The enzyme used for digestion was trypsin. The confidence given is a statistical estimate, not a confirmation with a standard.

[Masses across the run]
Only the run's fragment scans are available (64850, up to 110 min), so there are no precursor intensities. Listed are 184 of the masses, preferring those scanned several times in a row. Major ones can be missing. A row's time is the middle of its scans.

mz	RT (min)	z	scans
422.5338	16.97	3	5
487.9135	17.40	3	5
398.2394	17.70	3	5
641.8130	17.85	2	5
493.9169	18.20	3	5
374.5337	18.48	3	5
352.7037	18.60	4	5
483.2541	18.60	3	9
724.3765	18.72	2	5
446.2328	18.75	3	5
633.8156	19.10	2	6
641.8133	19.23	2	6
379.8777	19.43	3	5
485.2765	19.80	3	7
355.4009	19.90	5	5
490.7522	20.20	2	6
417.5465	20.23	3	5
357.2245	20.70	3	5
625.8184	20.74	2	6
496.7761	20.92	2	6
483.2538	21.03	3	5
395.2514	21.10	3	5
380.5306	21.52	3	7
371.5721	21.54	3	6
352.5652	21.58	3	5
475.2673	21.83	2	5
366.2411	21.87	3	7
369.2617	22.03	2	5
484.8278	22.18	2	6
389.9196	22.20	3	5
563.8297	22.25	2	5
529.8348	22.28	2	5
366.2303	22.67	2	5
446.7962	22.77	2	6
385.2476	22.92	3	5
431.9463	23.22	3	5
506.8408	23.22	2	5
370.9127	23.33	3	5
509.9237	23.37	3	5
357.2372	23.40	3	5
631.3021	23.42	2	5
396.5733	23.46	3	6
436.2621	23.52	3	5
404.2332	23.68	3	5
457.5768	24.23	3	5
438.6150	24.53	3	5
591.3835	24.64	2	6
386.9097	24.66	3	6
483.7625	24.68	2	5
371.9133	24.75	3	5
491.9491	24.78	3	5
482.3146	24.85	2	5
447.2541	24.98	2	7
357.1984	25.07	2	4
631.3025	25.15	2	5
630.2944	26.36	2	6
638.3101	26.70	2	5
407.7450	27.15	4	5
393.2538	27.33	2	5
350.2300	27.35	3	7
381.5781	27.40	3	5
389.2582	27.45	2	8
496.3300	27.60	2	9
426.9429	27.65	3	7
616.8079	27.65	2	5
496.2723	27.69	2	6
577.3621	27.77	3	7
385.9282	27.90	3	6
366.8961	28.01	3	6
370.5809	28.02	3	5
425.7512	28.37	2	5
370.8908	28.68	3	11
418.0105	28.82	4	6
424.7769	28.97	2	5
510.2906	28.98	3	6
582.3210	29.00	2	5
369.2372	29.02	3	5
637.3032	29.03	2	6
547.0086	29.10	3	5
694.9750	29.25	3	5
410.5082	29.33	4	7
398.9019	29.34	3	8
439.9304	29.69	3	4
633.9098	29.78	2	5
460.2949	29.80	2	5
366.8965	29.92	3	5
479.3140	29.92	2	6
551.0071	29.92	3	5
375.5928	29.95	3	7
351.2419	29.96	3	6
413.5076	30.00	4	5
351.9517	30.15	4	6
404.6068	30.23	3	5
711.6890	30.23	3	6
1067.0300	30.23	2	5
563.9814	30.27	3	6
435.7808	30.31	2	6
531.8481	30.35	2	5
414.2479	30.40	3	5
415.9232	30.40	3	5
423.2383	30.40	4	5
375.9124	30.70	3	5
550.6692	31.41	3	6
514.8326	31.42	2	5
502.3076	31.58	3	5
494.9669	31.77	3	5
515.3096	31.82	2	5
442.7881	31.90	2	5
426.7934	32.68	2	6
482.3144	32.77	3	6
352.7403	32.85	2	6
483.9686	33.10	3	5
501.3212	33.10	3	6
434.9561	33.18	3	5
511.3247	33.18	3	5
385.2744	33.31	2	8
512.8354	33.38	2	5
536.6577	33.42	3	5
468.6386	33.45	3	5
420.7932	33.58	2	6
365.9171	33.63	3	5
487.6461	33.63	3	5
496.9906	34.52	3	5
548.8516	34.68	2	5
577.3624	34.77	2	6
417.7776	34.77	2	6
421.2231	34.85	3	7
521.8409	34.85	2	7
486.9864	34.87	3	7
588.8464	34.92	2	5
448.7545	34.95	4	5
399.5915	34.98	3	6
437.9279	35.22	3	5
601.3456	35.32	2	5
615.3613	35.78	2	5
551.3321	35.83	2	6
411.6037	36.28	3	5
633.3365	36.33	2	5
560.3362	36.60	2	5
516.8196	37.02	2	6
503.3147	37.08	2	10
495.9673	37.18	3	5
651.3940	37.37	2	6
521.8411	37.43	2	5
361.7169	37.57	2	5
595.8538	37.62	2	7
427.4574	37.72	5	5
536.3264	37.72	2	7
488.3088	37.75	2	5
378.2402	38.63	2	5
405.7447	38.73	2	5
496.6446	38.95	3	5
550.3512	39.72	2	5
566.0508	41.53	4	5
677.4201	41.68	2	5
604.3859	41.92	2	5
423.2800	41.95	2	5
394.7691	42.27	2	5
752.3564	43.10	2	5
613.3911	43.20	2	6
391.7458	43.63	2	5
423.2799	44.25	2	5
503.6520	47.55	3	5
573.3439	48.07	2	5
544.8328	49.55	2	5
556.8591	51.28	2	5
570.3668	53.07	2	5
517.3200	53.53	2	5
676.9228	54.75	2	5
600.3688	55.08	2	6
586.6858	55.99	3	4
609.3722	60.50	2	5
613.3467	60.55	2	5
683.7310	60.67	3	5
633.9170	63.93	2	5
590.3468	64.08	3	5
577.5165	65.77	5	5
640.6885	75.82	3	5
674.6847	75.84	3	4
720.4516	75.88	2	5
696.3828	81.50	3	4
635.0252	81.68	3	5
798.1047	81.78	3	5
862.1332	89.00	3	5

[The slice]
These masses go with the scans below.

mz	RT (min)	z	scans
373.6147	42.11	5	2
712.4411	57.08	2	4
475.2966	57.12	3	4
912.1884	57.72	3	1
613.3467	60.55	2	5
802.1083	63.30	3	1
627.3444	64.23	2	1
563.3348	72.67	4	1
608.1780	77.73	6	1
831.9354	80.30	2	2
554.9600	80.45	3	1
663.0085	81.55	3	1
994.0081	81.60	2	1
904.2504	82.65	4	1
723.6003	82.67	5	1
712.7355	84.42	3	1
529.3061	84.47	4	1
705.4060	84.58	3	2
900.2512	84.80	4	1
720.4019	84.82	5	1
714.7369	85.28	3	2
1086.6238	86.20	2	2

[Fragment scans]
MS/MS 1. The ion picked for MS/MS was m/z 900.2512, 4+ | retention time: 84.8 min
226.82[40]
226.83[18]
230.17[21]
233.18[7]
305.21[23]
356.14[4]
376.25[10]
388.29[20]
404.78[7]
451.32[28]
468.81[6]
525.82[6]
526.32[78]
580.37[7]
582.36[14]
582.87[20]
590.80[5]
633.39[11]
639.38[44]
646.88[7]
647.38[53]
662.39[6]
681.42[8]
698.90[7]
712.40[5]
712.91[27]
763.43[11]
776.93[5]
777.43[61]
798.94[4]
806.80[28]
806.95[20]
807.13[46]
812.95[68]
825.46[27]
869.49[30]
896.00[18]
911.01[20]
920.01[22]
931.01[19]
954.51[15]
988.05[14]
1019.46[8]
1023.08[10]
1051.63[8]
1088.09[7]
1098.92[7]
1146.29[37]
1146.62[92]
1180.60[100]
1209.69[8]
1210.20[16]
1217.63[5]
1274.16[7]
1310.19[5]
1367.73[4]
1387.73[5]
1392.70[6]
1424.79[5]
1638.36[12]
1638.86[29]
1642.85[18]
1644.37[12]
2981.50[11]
Call: [TMTpro]-AK[TMTpro]QDLEMEALTFK[TMTpro]PEEWGMK[TMTpro] 99%
Assigned peaks:
305.21	tag ion
356.14	internal-PEE
376.25	b(1)
404.78	b(2)++
451.32	y(1)
468.81	b(3)++
526.32	b(4)++
582.36	y(2)
582.87	b(5)++
590.80	y(7)++
639.38	y(3)
647.38	b(6)++
712.91	b(7)++
777.43	b(8)++
806.80	b(13)+++
806.95	y(8)++
807.13	b(13)+++ iso1
812.95	b(9)++
825.46	y(4)
869.49	b(10)++
896.00	precursor-NH3++++
911.01	b(11)-H2O++
920.01	b(11)++
931.01	y(10)++
954.51	y(5)
1023.08	y(12)++
1051.63	b(4)
1180.60	y(7)
1209.69	b(13)++
1217.63	y(15)++
1424.79	b(7)

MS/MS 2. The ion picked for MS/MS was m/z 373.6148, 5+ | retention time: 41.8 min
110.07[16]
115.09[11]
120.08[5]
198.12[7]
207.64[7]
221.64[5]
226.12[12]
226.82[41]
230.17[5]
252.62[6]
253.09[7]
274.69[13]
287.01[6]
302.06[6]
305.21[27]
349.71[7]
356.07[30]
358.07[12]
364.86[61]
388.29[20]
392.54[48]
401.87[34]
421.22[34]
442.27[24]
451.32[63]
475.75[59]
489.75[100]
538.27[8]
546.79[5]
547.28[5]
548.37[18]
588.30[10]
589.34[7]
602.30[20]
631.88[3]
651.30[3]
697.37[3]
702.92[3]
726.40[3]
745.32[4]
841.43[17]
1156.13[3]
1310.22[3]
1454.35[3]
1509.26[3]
Call: [TMTpro]-HFHDHPQLPK[TMTpro] 99%
Assigned peaks:
110.07	Imm-H
120.08	Imm-F
198.12	internal-PQ-CO
221.64	b(1)++
226.12	internal-PQ
253.09	internal-HD
274.69	y(2)++
305.21	tag ion
401.87	b(7)+++
421.22	b(4)++
442.27	b(1)
451.32	y(1)
489.75	b(5)++
538.27	b(6)++
548.37	y(2)
589.34	b(2)
602.30	b(7)++
726.40	b(3)
841.43	b(4)

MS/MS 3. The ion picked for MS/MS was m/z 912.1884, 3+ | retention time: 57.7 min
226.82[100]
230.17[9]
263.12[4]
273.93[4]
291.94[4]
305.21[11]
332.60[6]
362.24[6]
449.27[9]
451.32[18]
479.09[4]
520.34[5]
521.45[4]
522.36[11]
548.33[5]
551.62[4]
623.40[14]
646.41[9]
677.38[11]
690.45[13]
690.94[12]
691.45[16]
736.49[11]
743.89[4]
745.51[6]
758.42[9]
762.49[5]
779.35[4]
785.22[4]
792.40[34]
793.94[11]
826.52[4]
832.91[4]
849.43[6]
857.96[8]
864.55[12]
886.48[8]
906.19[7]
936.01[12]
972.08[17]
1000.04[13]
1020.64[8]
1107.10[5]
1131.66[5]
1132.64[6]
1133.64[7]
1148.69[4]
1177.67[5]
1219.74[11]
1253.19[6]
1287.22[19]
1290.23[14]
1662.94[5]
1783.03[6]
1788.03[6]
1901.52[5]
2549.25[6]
Call: [TMTpro]-GSVEN[Deamidated]GAYK[TMTpro]AQGVQLTAK[TMTpro] 99%
Assigned peaks:
305.21	tag ion
362.24	b(1)
449.27	b(2)
451.32	y(1)
520.34	a(3)
522.36	y(2)
548.33	b(3)
623.40	y(3)
677.38	b(4)
736.49	y(4)
758.42	b(9)++
792.40	b(5)
793.94	b(10)++
826.52	y(10)++
849.43	b(6)
857.96	b(11)++
864.55	y(5)
886.48	b(12)++
906.19	precursor-H2O+++
936.01	b(13)++
972.08	y(13)++
1000.04	b(14)++
1020.64	y(7)
1107.10	b(16)++
1131.66	y(8)-NH3
1148.69	y(8)
1219.74	y(9)

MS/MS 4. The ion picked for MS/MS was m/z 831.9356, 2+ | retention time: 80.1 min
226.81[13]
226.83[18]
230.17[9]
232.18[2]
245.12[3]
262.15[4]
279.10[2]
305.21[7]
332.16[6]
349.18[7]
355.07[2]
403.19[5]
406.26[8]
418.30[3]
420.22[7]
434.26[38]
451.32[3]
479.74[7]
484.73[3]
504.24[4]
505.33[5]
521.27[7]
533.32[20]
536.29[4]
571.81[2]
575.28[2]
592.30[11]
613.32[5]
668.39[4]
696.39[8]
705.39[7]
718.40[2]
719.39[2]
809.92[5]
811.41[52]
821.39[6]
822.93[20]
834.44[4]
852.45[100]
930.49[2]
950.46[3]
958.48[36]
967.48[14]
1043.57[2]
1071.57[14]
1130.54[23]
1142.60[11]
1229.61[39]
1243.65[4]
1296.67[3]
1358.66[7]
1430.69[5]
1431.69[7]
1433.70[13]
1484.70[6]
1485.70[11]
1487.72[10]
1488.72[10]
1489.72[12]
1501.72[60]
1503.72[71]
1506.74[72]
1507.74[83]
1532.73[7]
Call: [TMTpro]-EVYDFLATASSR 99%
Assigned peaks:
245.12	y(2)-NH3
262.15	y(2)
279.10	internal-YD
305.21	tag ion
332.16	y(3)-NH3
349.18	y(3)
403.19	y(4)-NH3
406.26	a(1)
420.22	y(4)
434.26	b(1)
504.24	y(5)-NH3
505.33	a(2)
521.27	y(5)
533.32	b(2)
575.28	y(6)-NH3
592.30	y(6)
668.39	a(3)
696.39	b(3)
705.39	y(7)
811.41	b(4)
822.93	precursor-H2O++
834.44	y(8)-H2O
852.45	y(8)
930.49	a(5)
950.46	y(9)-NH3
958.48	b(5)
967.48	y(9)
1043.57	a(6)
1071.57	b(6)
1130.54	y(10)
1142.60	b(7)
1229.61	y(11)
1243.65	b(8)
1296.67	b(9)-H2O

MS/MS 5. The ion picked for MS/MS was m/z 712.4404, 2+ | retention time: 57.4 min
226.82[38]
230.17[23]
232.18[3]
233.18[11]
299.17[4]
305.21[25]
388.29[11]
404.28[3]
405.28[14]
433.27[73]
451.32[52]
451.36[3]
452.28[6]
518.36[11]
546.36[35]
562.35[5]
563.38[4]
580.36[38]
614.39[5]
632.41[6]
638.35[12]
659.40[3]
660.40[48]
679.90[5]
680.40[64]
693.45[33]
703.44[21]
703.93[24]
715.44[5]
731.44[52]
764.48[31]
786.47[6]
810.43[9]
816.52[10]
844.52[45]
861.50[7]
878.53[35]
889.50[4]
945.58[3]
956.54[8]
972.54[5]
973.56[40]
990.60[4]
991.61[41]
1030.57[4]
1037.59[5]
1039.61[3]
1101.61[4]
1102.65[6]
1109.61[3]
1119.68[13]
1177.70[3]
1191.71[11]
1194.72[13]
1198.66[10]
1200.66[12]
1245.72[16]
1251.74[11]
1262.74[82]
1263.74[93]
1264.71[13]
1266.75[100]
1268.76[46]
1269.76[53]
Call: [TMTpro]-QLNALEK[TMTpro] 99%
Assigned peaks:
299.17	internal-LNA
305.21	tag ion
405.28	a(1)
433.27	b(1)
451.32	y(1)
518.36	a(2)
546.36	b(2)
562.35	y(2)-H2O
580.36	y(2)
632.41	a(3)
660.40	b(3)
693.45	y(3)
703.44	precursor-H2O++
703.93	precursor-NH3++
731.44	b(4)
764.48	y(4)
816.52	a(5)
844.52	b(5)
861.50	y(5)-NH3
878.53	y(5)
956.54	b(6)-NH3
973.56	b(6)
991.61	y(6)

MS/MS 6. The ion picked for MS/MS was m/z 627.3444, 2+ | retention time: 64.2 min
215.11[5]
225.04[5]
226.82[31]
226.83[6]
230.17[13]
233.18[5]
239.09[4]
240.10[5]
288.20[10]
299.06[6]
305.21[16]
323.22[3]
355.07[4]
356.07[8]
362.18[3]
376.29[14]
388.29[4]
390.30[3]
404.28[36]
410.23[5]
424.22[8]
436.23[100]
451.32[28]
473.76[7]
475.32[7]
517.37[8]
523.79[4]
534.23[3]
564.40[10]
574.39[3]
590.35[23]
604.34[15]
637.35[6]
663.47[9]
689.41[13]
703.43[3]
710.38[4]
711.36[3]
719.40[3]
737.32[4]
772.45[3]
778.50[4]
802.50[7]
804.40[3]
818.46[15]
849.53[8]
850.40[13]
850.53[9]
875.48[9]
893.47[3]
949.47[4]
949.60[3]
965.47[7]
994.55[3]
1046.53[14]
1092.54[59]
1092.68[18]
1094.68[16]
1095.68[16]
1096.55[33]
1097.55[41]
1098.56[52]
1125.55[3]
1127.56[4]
Call: [TMTpro]-VLGT[Formyl]DGFGR 90%
Assigned peaks:
215.11	y(2)-NH3
305.21	tag ion
362.18	y(3)-NH3
376.29	a(1)
404.28	b(1)
436.23	y(4)
517.37	b(2)
534.23	y(5)-NH3
574.39	b(3)
703.43	b(4)
737.32	y(7)
818.46	b(5)
850.40	y(8)
875.48	b(6)

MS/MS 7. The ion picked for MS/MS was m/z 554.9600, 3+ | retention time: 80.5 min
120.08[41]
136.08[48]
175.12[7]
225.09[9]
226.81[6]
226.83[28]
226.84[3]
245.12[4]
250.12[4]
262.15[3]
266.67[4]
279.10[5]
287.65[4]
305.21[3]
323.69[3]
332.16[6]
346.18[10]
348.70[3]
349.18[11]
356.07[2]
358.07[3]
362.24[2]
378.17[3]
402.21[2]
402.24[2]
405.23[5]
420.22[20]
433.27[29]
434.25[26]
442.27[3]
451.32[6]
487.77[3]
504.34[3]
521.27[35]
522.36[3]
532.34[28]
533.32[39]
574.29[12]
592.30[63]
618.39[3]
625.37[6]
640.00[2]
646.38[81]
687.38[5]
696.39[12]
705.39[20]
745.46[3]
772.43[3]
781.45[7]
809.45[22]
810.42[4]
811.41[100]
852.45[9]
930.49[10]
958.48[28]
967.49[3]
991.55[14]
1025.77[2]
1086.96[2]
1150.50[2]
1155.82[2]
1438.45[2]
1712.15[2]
The same neutral mass as scan 4, at another charge and at about the same time. Shared peaks include scan 4's y(2), y(3), y(4), y(5), y(6), y(7), y(8) and y(9).
Call: [TMTpro]-EVYDFLATASSR 99%
Assigned peaks:
120.08	Imm-F
136.08	Imm-Y
175.12	y(1)
245.12	y(2)-NH3
262.15	y(2)
279.10	internal-YD
287.65	y(6)-H2O++
305.21	tag ion
332.16	y(3)-NH3
349.18	y(3)
378.17	internal-VYD
402.21	y(4)-H2O
420.22	y(4)
434.25	b(1)
521.27	y(5)
533.32	b(2)
574.29	y(6)-H2O
592.30	y(6)
687.38	y(7)-H2O
696.39	b(3)
705.39	y(7)
811.41	b(4)
852.45	y(8)
930.49	a(5)
958.48	b(5)
967.49	y(9)

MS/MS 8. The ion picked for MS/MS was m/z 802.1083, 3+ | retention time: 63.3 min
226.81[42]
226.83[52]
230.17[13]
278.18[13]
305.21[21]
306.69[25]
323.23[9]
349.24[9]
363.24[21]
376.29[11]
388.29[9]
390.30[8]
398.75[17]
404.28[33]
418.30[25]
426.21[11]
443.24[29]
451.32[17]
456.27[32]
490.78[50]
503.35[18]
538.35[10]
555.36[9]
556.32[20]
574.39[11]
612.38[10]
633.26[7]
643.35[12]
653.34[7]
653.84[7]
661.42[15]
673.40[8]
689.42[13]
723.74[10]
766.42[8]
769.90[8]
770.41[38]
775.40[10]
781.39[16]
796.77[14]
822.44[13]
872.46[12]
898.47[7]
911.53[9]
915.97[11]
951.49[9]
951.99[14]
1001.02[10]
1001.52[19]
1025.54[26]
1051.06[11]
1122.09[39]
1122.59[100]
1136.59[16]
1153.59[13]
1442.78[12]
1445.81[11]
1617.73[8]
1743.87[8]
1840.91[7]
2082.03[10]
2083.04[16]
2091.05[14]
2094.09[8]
Call: [TMTpro]-VVASPGQGQQFEIQASK[TMTpro] with a sodium ion in place of a proton (+21.982 Da); the site is not settled 40%
Assigned peaks:
305.21	tag ion
376.29	a(1)
404.28	b(1)
451.32	y(1)
503.35	b(2)
538.35	y(2)
574.39	b(3)
661.42	b(4)
872.46	y(13)++
915.97	y(14)++
951.49	y(15)++
951.99	y(15)++ iso1
1001.02	y(16)++
1001.52	y(16)++ iso1

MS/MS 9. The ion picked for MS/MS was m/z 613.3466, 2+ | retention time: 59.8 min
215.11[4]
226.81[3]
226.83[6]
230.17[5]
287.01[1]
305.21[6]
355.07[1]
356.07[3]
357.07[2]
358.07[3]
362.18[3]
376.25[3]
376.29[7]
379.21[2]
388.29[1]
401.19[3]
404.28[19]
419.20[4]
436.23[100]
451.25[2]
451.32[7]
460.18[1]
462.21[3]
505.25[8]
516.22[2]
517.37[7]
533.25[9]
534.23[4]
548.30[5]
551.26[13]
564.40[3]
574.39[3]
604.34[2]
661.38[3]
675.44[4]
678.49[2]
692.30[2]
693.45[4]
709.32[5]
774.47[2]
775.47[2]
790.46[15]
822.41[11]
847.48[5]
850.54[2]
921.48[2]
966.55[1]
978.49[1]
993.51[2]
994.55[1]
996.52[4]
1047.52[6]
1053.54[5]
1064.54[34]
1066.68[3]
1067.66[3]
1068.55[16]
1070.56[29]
Against scan 6, the neutral mass is about 28.00 Da lighter. Recurring here: that scan's b(1), b(2), b(3) and y(4). Shifted by that mass: that scan's b(4) to 675.44, b(5) to 790.46, b(6) to 847.48, y(7) to 709.32, y(8) to 822.41.
Call: [TMTpro]-VLGTDGFGR 99%
Assigned peaks:
215.11	y(2)-NH3
305.21	tag ion
362.18	y(3)-NH3
376.29	a(1)
379.21	y(3)
404.28	b(1)
419.20	y(4)-NH3
436.23	y(4)
517.37	b(2)
533.25	y(5)-H2O
534.23	y(5)-NH3
551.26	y(5)
574.39	b(3)
604.34	precursor-H2O++
675.44	b(4)
692.30	y(7)-NH3
709.32	y(7)
790.46	b(5)
822.41	y(8)
847.48	b(6)
966.55	a(7)
994.55	b(7)

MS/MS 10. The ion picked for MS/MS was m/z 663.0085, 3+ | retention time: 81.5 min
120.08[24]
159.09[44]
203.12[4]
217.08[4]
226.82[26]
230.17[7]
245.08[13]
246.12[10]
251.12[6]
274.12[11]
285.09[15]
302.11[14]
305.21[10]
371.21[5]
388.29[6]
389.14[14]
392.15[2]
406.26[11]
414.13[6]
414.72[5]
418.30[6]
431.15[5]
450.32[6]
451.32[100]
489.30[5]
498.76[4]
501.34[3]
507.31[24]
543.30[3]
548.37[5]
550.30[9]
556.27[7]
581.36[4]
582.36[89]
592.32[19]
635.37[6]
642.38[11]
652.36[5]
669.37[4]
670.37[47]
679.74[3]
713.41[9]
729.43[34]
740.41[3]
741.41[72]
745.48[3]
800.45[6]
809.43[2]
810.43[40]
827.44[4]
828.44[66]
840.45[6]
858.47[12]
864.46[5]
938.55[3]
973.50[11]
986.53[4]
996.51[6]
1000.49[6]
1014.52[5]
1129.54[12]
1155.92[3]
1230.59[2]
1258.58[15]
Call: [TMTpro]-TTYASWDEFMK[TMTpro] 99%
Assigned peaks:
120.08	Imm-F
159.09	Imm-W
217.08	internal-DE-CO
245.08	internal-DE
246.12	internal-SW-CO
274.12	internal-SW
302.11	internal-WD
305.21	tag ion
389.14	internal-SWD
392.15	internal-DEF
406.26	b(1)
431.15	internal-WDE
451.32	y(1)
489.30	b(2)-H2O
507.31	b(2)
582.36	y(2)
642.38	a(3)
652.36	b(3)-H2O
670.37	b(3)
713.41	a(4)
729.43	y(3)
741.41	b(4)
800.45	a(5)
810.43	b(5)-H2O
828.44	b(5)
840.45	y(4)-H2O
858.47	y(4)
973.50	y(5)
986.53	a(6)
996.51	b(6)-H2O
1014.52	b(6)
1129.54	b(7)
1230.59	a(8)
1258.58	b(8)

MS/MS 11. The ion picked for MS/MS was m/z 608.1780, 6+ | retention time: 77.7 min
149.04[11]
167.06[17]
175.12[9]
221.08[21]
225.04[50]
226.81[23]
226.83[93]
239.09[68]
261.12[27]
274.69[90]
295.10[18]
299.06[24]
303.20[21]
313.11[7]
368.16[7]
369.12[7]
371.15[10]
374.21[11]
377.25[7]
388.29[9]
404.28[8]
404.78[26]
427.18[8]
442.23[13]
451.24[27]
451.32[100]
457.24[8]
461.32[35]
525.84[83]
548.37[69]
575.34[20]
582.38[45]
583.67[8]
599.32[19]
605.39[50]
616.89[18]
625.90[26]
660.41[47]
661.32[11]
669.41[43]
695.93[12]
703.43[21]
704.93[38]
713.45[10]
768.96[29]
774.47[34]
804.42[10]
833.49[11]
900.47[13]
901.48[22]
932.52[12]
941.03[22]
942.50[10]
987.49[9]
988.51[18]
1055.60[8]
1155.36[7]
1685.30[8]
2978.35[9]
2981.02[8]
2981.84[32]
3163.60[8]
Call: [TMTpro]-AK[TMTpro]IELSSAQQTDVNLPYITADATGPK[TMTpro] 90%
Assigned peaks:
261.12	internal-PY
274.69	y(2)++
303.20	y(3)++
374.21	internal-LPY
404.78	b(2)++
442.23	internal-DVNL
451.32	y(1)
461.32	b(3)++
525.84	b(4)++
548.37	y(2)
582.38	b(5)++
605.39	y(3)
616.89	b(6)-H2O++
625.90	b(6)++
660.41	b(7)-H2O++
661.32	internal-PYITAD
669.41	b(7)++
695.93	b(8)-H2O++
704.93	b(8)++
768.96	b(9)++
932.52	b(12)-NH3++
941.03	b(12)++

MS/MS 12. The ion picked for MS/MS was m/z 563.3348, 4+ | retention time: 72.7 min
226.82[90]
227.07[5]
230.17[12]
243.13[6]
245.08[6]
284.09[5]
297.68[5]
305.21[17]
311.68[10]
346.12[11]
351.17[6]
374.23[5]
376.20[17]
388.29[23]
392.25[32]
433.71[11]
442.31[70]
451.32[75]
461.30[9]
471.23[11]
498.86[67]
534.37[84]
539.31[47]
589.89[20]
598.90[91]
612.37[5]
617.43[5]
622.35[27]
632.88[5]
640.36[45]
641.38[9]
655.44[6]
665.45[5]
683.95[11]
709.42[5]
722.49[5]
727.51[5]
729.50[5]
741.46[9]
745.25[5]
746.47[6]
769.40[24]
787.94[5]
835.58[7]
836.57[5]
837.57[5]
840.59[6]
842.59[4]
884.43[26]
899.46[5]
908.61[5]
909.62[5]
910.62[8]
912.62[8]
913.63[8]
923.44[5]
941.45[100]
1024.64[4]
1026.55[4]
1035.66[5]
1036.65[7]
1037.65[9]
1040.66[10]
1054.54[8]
Call: [TMTpro]-SFTEDGLEALK[TMTpro]K[TMTpro] 99%
Assigned peaks:
227.07	internal-ED-H2O
243.13	internal-LE
245.08	internal-ED
305.21	tag ion
346.12	internal-TED
392.25	b(1)
442.31	y(2)++
451.32	y(1)
498.86	y(3)++
534.37	y(4)++
539.31	b(2)
589.89	y(5)-H2O++
598.90	y(5)++
612.37	a(3)
617.43	internal-ALK[TMTpro]
622.35	b(3)-H2O
640.36	b(3)
655.44	y(6)++
683.95	y(7)++
741.46	y(8)++
746.47	internal-EALK[TMTpro]
769.40	b(4)
884.43	b(5)
923.44	b(6)-H2O
941.45	b(6)
1026.55	a(7)
1054.54	b(7)

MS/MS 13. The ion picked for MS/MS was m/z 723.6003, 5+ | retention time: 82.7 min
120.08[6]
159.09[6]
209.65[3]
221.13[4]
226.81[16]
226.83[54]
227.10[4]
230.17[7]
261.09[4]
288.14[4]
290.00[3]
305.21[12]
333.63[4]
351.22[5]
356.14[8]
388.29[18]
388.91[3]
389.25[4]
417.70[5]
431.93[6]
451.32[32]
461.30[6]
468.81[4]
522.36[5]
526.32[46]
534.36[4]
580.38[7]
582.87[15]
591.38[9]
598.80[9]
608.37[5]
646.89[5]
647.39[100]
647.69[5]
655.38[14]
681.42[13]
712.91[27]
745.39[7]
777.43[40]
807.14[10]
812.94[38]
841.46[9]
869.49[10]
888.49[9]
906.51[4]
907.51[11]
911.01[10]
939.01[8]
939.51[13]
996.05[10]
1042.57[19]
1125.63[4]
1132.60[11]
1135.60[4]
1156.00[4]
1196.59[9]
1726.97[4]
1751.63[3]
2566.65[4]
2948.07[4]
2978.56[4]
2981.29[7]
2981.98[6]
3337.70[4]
Relative to scan 1, the neutral mass is about 15.99 Da heavier. The peaks in common include that scan's b(4)++, b(5)++, b(6)++, b(7)++, b(8)++, b(9)++, b(10)++ and y(1). Moved by the same mass, divided by the ion's charge: scan 1's y(3) to 655.38, y(4) to 841.46, y(7) to 1196.59, y(7)++ to 598.80, y(10)++ to 939.01.
Call: [TMTpro]-AK[TMTpro]QDLEMEALTFK[TMTpro]PEEWGM[Oxidation]K[TMTpro] 99%
Assigned peaks:
120.08	Imm-F
159.09	Imm-W
227.10	internal-PE
261.09	internal-EM
305.21	tag ion
356.14	internal-PEE
451.32	y(1)
468.81	b(3)++
526.32	b(4)++
534.36	y(2)-CH4SO
580.38	internal-FK[TMTpro]
582.87	b(5)++
591.38	y(3)-CH4SO
598.80	y(7)++
647.39	b(6)++
655.38	y(3)
681.42	internal-TFK[TMTpro]
712.91	b(7)++
777.43	b(8)++
812.94	b(9)++
841.46	y(4)
869.49	b(10)++
888.49	y(9)++
911.01	b(11)-H2O++
939.01	y(10)++
939.51	y(10)++ iso1
1132.60	y(7)-CH4SO
1196.59	y(7)

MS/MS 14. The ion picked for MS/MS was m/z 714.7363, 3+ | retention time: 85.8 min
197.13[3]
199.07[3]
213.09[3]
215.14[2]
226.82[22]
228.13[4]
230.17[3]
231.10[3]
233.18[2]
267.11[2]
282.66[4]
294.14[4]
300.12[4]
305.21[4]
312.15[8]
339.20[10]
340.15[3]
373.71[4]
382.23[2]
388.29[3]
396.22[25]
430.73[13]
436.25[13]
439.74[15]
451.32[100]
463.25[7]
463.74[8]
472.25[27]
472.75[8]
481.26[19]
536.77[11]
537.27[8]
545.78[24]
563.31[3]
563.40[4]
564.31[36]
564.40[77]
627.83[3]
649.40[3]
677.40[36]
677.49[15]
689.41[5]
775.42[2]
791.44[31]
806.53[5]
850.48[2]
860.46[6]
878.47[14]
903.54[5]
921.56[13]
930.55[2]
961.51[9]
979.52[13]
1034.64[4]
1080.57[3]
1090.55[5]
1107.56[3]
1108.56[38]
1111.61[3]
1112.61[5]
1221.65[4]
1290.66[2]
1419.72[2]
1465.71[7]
Call: [TMTpro]-MQLNSTEIS[Formyl]ELIK[TMTpro] 90%
Assigned peaks:
213.09	internal-TE-H2O
228.13	internal-LN
231.10	internal-TE
305.21	tag ion
436.25	b(1)
451.32	y(1)
564.31	b(2)
564.40	y(2)
649.40	a(3)
677.40	b(3)
677.49	y(3)
791.44	b(4)
806.53	y(4)
850.48	a(5)
860.46	b(5)-H2O
878.47	b(5)
903.54	y(5)-H2O
921.56	y(5)
961.51	b(6)-H2O
979.52	b(6)
1034.64	y(6)
1080.57	a(7)
1090.55	b(7)-H2O
1108.56	b(7)
1221.65	b(8)
1465.71	b(10)

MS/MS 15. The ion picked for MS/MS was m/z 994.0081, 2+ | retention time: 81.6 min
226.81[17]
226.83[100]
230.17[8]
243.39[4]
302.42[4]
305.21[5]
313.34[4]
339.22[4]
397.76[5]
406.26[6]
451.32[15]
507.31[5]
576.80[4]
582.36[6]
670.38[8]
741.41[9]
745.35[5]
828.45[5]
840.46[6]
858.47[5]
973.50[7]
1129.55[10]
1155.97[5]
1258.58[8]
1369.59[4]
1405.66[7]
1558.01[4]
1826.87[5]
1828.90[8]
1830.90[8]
The same neutral mass as scan 10, in a different charge state and at about the same time. Recurring here: scan 10's b(4), b(5), b(7), b(8), y(1), y(2), y(4) and y(5).
Call: [TMTpro]-TTYASWDEFMK[TMTpro] 99%
Assigned peaks:
305.21	tag ion
406.26	b(1)
451.32	y(1)
507.31	b(2)
582.36	y(2)
670.38	b(3)
741.41	b(4)
828.45	b(5)
840.46	y(4)-H2O
858.47	y(4)
973.50	y(5)
1129.55	b(7)
1258.58	b(8)
1405.66	b(9)

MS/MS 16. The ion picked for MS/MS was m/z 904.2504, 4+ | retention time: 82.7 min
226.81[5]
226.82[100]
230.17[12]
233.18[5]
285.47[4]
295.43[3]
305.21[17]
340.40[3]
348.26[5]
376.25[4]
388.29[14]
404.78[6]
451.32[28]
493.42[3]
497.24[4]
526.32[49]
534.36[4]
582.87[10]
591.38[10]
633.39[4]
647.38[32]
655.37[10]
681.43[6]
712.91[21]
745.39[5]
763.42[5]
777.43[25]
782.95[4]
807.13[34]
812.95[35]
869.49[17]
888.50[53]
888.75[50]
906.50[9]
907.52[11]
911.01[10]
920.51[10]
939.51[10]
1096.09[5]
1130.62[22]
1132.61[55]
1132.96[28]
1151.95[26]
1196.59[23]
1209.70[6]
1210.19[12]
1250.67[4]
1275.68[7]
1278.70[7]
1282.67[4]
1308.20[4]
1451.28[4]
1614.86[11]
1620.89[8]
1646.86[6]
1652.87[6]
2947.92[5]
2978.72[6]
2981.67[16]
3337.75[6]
Same neutral mass as scan 13, in a different charge state and at about the same time. Shared peaks include that scan's b(6)++, b(7)++, b(8)++, b(9)++, b(10)++, y(1), y(3) and y(7).
Call: [TMTpro]-AK[TMTpro]QDLEMEALTFK[TMTpro]PEEWGM[Oxidation]K[TMTpro] 99%
Assigned peaks:
305.21	tag ion
348.26	a(1)
376.25	b(1)
404.78	b(2)++
451.32	y(1)
526.32	b(4)++
534.36	y(2)-CH4SO
582.87	b(5)++
591.38	y(3)-CH4SO
647.38	b(6)++
655.37	y(3)
681.43	internal-TFK[TMTpro]
712.91	b(7)++
777.43	b(8)++
812.95	b(9)++
869.49	b(10)++
906.50	y(5)-CH4SO
911.01	b(11)-H2O++
1196.59	y(7)
1209.70	b(13)++
1210.19	b(13)++ iso1

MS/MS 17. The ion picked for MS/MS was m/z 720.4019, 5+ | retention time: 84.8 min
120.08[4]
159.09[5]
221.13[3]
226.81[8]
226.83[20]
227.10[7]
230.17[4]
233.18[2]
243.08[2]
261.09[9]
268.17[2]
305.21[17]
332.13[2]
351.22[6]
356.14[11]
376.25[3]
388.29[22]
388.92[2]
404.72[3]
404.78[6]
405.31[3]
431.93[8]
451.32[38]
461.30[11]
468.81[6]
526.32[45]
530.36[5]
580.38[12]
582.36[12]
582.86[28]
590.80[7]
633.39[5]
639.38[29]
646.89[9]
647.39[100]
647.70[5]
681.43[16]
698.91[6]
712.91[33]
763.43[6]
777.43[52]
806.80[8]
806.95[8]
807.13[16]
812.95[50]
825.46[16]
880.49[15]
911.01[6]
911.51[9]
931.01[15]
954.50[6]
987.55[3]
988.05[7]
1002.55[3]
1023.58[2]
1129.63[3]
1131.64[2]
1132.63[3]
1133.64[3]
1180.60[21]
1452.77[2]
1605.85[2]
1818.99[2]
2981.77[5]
The same neutral mass as scan 1, in a different charge state and at about the same time. Recurring here: scan 1's y(2), y(3), y(4), y(5), y(7), y(7)++, y(8)++ and y(10)++.
Call: [TMTpro]-AK[TMTpro]QDLEMEALTFK[TMTpro]PEEWGMK[TMTpro] 99%
Assigned peaks:
120.08	Imm-F
159.09	Imm-W
227.10	internal-PE
243.08	internal-EM-H2O
261.09	internal-EM
305.21	tag ion
332.13	internal-MEA
356.14	internal-PEE
376.25	b(1)
404.72	y(4)-NH3++
404.78	b(2)++
451.32	y(1)
468.81	b(3)++
526.32	b(4)++
530.36	internal-K[TMTpro]P
580.38	internal-FK[TMTpro]
582.36	y(2)
582.86	b(5)++
590.80	y(7)++
639.38	y(3)
647.39	b(6)++
681.43	internal-TFK[TMTpro]
712.91	b(7)++
777.43	b(8)++
806.80	b(13)+++
806.95	y(8)++
807.13	b(13)+++ iso1
812.95	b(9)++
825.46	y(4)
880.49	y(9)++
911.01	b(11)-H2O++
911.51	b(11)-NH3++
931.01	y(10)++
954.50	y(5)
987.55	y(11)++
988.05	y(11)++ iso1
1180.60	y(7)

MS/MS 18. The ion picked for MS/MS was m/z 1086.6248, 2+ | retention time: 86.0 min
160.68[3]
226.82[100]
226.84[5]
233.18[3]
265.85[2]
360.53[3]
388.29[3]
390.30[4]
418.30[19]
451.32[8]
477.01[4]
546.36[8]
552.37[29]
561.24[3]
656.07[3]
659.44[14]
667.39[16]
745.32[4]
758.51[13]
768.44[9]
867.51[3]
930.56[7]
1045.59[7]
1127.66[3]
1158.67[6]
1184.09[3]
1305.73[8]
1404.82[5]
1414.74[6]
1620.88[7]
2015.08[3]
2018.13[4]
Call: [TMTpro]-IQLVGDDLFVTN[Deamidated]TK[TMTpro] 99%
Assigned peaks:
390.30	a(1)
418.30	b(1)
451.32	y(1)
546.36	b(2)
552.37	y(2)
659.44	b(3)
667.39	y(3)
758.51	b(4)
768.44	y(4)
867.51	y(5)
930.56	b(6)
1045.59	b(7)
1127.66	y(7)
1158.67	b(8)
1305.73	b(9)
1404.82	b(10)
1414.74	y(10)
1620.88	b(12)

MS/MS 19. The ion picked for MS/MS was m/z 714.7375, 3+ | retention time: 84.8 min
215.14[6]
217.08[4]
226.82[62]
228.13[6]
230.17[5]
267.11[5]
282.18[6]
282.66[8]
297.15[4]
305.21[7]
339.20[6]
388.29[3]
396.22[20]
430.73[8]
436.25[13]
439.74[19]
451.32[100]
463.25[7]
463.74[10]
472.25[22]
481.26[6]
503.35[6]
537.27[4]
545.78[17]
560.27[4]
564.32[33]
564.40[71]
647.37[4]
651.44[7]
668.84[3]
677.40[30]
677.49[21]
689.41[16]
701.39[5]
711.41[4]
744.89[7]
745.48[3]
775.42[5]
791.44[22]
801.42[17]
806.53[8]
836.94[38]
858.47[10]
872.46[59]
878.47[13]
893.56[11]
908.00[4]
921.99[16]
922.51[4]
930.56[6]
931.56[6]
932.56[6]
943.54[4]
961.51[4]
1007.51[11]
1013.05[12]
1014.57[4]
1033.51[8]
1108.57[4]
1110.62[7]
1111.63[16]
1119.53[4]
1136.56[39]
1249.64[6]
The same precursor as scan 14. A modification may sit on another residue here, which would move the fragments between the two sites. Recurring here: that scan's b(2), b(3), b(4), b(5), y(1), y(2), y(3) and y(4).
Call: [TMTpro]-MQLNST[Formyl]EISELIK[TMTpro] 90%
Assigned peaks:
217.08	internal-ST[Formyl]
228.13	internal-LN
305.21	tag ion
436.25	b(1)
451.32	y(1)
564.32	b(2)
564.40	y(2)
677.40	b(3)
677.49	y(3)
791.44	b(4)
806.53	y(4)
878.47	b(5)
893.56	y(5)
1007.51	b(6)
1108.57	a(7)
1119.53	b(7)-NH3
1136.56	b(7)
1249.64	b(8)

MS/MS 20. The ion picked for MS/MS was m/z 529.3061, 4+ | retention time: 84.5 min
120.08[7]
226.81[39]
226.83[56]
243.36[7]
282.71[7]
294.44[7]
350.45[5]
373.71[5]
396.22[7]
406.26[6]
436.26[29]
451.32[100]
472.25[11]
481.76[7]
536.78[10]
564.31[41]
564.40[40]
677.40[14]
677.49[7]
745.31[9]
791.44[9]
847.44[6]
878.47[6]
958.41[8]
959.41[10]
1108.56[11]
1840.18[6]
Relative to scan 14, the neutral mass is about 27.99 Da lighter. Shared peaks include scan 14's b(2), b(3), b(4), b(5), b(7), y(1), y(2) and y(3).
Call: [TMTpro]-MQLNSTEISELIK[TMTpro] 99%
Assigned peaks:
282.71	y(2)++
436.26	b(1)
451.32	y(1)
564.31	b(2)
564.40	y(2)
677.40	b(3)
677.49	y(3)
791.44	b(4)
878.47	b(5)
1108.56	b(7)

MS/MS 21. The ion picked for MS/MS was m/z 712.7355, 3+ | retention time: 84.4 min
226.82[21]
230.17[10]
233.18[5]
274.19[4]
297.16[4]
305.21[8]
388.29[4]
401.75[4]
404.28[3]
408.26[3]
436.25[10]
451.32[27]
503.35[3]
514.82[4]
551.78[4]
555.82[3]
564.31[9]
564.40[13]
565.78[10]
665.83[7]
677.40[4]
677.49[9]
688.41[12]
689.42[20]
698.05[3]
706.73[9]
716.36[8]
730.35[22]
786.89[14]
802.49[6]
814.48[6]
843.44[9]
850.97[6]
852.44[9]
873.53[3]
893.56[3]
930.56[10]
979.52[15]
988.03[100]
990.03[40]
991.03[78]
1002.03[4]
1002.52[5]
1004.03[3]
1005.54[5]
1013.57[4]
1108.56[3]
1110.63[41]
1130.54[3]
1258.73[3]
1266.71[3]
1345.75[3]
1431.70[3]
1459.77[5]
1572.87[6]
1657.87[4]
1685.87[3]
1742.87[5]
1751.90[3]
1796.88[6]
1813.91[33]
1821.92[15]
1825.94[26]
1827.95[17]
Relative to scan 20, the neutral mass is about 21.99 Da heavier. The peaks in common include that scan's b(1), b(2), b(3), y(1), y(2) and y(3). Moved by the same mass: that scan's b(7) to 1130.54.
Call: [TMTpro]-MQLNSTEISELIK[TMTpro] with a sodium ion in place of a proton (+21.982 Da) (unlocalised) 90%
Assigned peaks:
305.21	tag ion
408.26	a(1)
436.25	b(1)
451.32	y(1)
564.31	b(2)
564.40	y(2)
677.40	b(3)
677.49	y(3)
706.73	precursor-H2O+++
850.97	y(12)++
893.56	y(5)
979.52	b(6)
1130.54	b(7)
1258.73	y(8)
1345.75	y(9)
1572.87	y(11)
1657.87	a(12)
1685.87	b(12)

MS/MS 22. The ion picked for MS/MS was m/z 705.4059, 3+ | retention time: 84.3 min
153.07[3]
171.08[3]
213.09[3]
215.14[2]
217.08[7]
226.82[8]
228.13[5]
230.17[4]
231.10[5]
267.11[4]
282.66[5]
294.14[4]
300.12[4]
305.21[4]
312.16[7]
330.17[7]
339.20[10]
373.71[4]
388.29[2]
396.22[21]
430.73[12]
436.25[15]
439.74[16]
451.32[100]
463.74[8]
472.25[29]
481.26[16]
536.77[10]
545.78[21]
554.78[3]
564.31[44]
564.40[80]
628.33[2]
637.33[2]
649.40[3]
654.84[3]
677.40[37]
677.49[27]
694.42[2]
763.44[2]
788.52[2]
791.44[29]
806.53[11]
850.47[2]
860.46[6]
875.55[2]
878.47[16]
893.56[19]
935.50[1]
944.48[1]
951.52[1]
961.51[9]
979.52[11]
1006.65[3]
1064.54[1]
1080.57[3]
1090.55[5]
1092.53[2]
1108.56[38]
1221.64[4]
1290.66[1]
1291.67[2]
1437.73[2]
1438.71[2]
The same neutral mass as scan 20, at another charge and at about the same time. The peaks in common include that scan's b(2), b(3), b(4), b(5), b(7), y(1), y(2) and y(3).
Call: [TMTpro]-MQLNSTEISELIK[TMTpro] 99%
Assigned peaks:
213.09	internal-TE-H2O
217.08	internal-SE
228.13	internal-LN
231.10	internal-TE
305.21	tag ion
312.16	internal-EIS-H2O
330.17	internal-EIS
436.25	b(1)
451.32	y(1)
564.31	b(2)
564.40	y(2)
649.40	a(3)
677.40	b(3)
677.49	y(3)
763.44	a(4)
788.52	y(4)-H2O
791.44	b(4)
806.53	y(4)
850.47	a(5)
860.46	b(5)-H2O
875.55	y(5)-H2O
878.47	b(5)
893.56	y(5)
951.52	a(6)
961.51	b(6)-H2O
979.52	b(6)
1006.65	y(6)
1080.57	a(7)
1090.55	b(7)-H2O
1108.56	b(7)
1221.64	b(8)
1290.66	b(9)-H2O
1291.67	b(9)-H2O iso1
1437.73	b(10)

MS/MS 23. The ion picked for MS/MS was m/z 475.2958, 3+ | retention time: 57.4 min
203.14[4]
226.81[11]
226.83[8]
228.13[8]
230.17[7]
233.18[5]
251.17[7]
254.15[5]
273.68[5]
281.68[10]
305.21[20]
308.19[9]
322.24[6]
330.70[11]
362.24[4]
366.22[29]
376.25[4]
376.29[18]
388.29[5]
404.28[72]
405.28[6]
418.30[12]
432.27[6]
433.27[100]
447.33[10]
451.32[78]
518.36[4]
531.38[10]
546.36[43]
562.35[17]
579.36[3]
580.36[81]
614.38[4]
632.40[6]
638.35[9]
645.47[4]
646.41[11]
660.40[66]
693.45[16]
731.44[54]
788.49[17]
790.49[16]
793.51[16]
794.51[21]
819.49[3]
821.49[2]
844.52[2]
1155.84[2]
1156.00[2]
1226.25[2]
Same neutral mass as scan 5, in a different charge state and at about the same time. Shared peaks include that scan's b(1), b(2), b(3), b(4), b(5), y(1), y(2) and y(3).
Call: [TMTpro]-QLNALEK[TMTpro] 99%
Assigned peaks:
228.13	internal-LN
281.68	y(2)-H2O++
305.21	tag ion
405.28	a(1)
433.27	b(1)
451.32	y(1)
518.36	a(2)
546.36	b(2)
562.35	y(2)-H2O
580.36	y(2)
632.40	a(3)
660.40	b(3)
693.45	y(3)
731.44	b(4)
844.52	b(5)

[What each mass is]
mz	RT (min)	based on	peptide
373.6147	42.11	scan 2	[TMTpro]-HFHDHPQLPK[TMTpro]
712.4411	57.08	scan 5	[TMTpro]-QLNALEK[TMTpro]
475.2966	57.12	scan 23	[TMTpro]-QLNALEK[TMTpro]
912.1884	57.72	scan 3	[TMTpro]-GSVEN[Deamidated]GAYK[TMTpro]AQGVQLTAK[TMTpro]
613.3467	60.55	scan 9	[TMTpro]-VLGTDGFGR
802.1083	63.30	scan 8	[TMTpro]-VVASPGQGQQFEIQASK[TMTpro] with a sodium ion in place of a proton (+21.982 Da) (unlocalised) (only a guess)
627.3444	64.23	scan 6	[TMTpro]-VLGT[Formyl]DGFGR
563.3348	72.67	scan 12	[TMTpro]-SFTEDGLEALK[TMTpro]K[TMTpro]
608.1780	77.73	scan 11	[TMTpro]-AK[TMTpro]IELSSAQQTDVNLPYITADATGPK[TMTpro]
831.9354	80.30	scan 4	[TMTpro]-EVYDFLATASSR
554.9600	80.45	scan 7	[TMTpro]-EVYDFLATASSR
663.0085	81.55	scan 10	[TMTpro]-TTYASWDEFMK[TMTpro]
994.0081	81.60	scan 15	[TMTpro]-TTYASWDEFMK[TMTpro]
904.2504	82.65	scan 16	[TMTpro]-AK[TMTpro]QDLEMEALTFK[TMTpro]PEEWGM[Oxidation]K[TMTpro]
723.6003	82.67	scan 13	[TMTpro]-AK[TMTpro]QDLEMEALTFK[TMTpro]PEEWGM[Oxidation]K[TMTpro]
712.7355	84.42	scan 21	[TMTpro]-MQLNSTEISELIK[TMTpro] and a sodium ion in place of a proton (+21.982 Da), position not fixed by the fragments
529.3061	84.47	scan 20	[TMTpro]-MQLNSTEISELIK[TMTpro]
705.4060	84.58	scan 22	[TMTpro]-MQLNSTEISELIK[TMTpro]
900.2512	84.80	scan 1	[TMTpro]-AK[TMTpro]QDLEMEALTFK[TMTpro]PEEWGMK[TMTpro]
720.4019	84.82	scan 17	[TMTpro]-AK[TMTpro]QDLEMEALTFK[TMTpro]PEEWGMK[TMTpro]
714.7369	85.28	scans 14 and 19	[TMTpro]-MQLNSTEIS[Formyl]ELIK[TMTpro]
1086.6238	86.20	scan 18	[TMTpro]-IQLVGDDLFVTN[Deamidated]TK[TMTpro]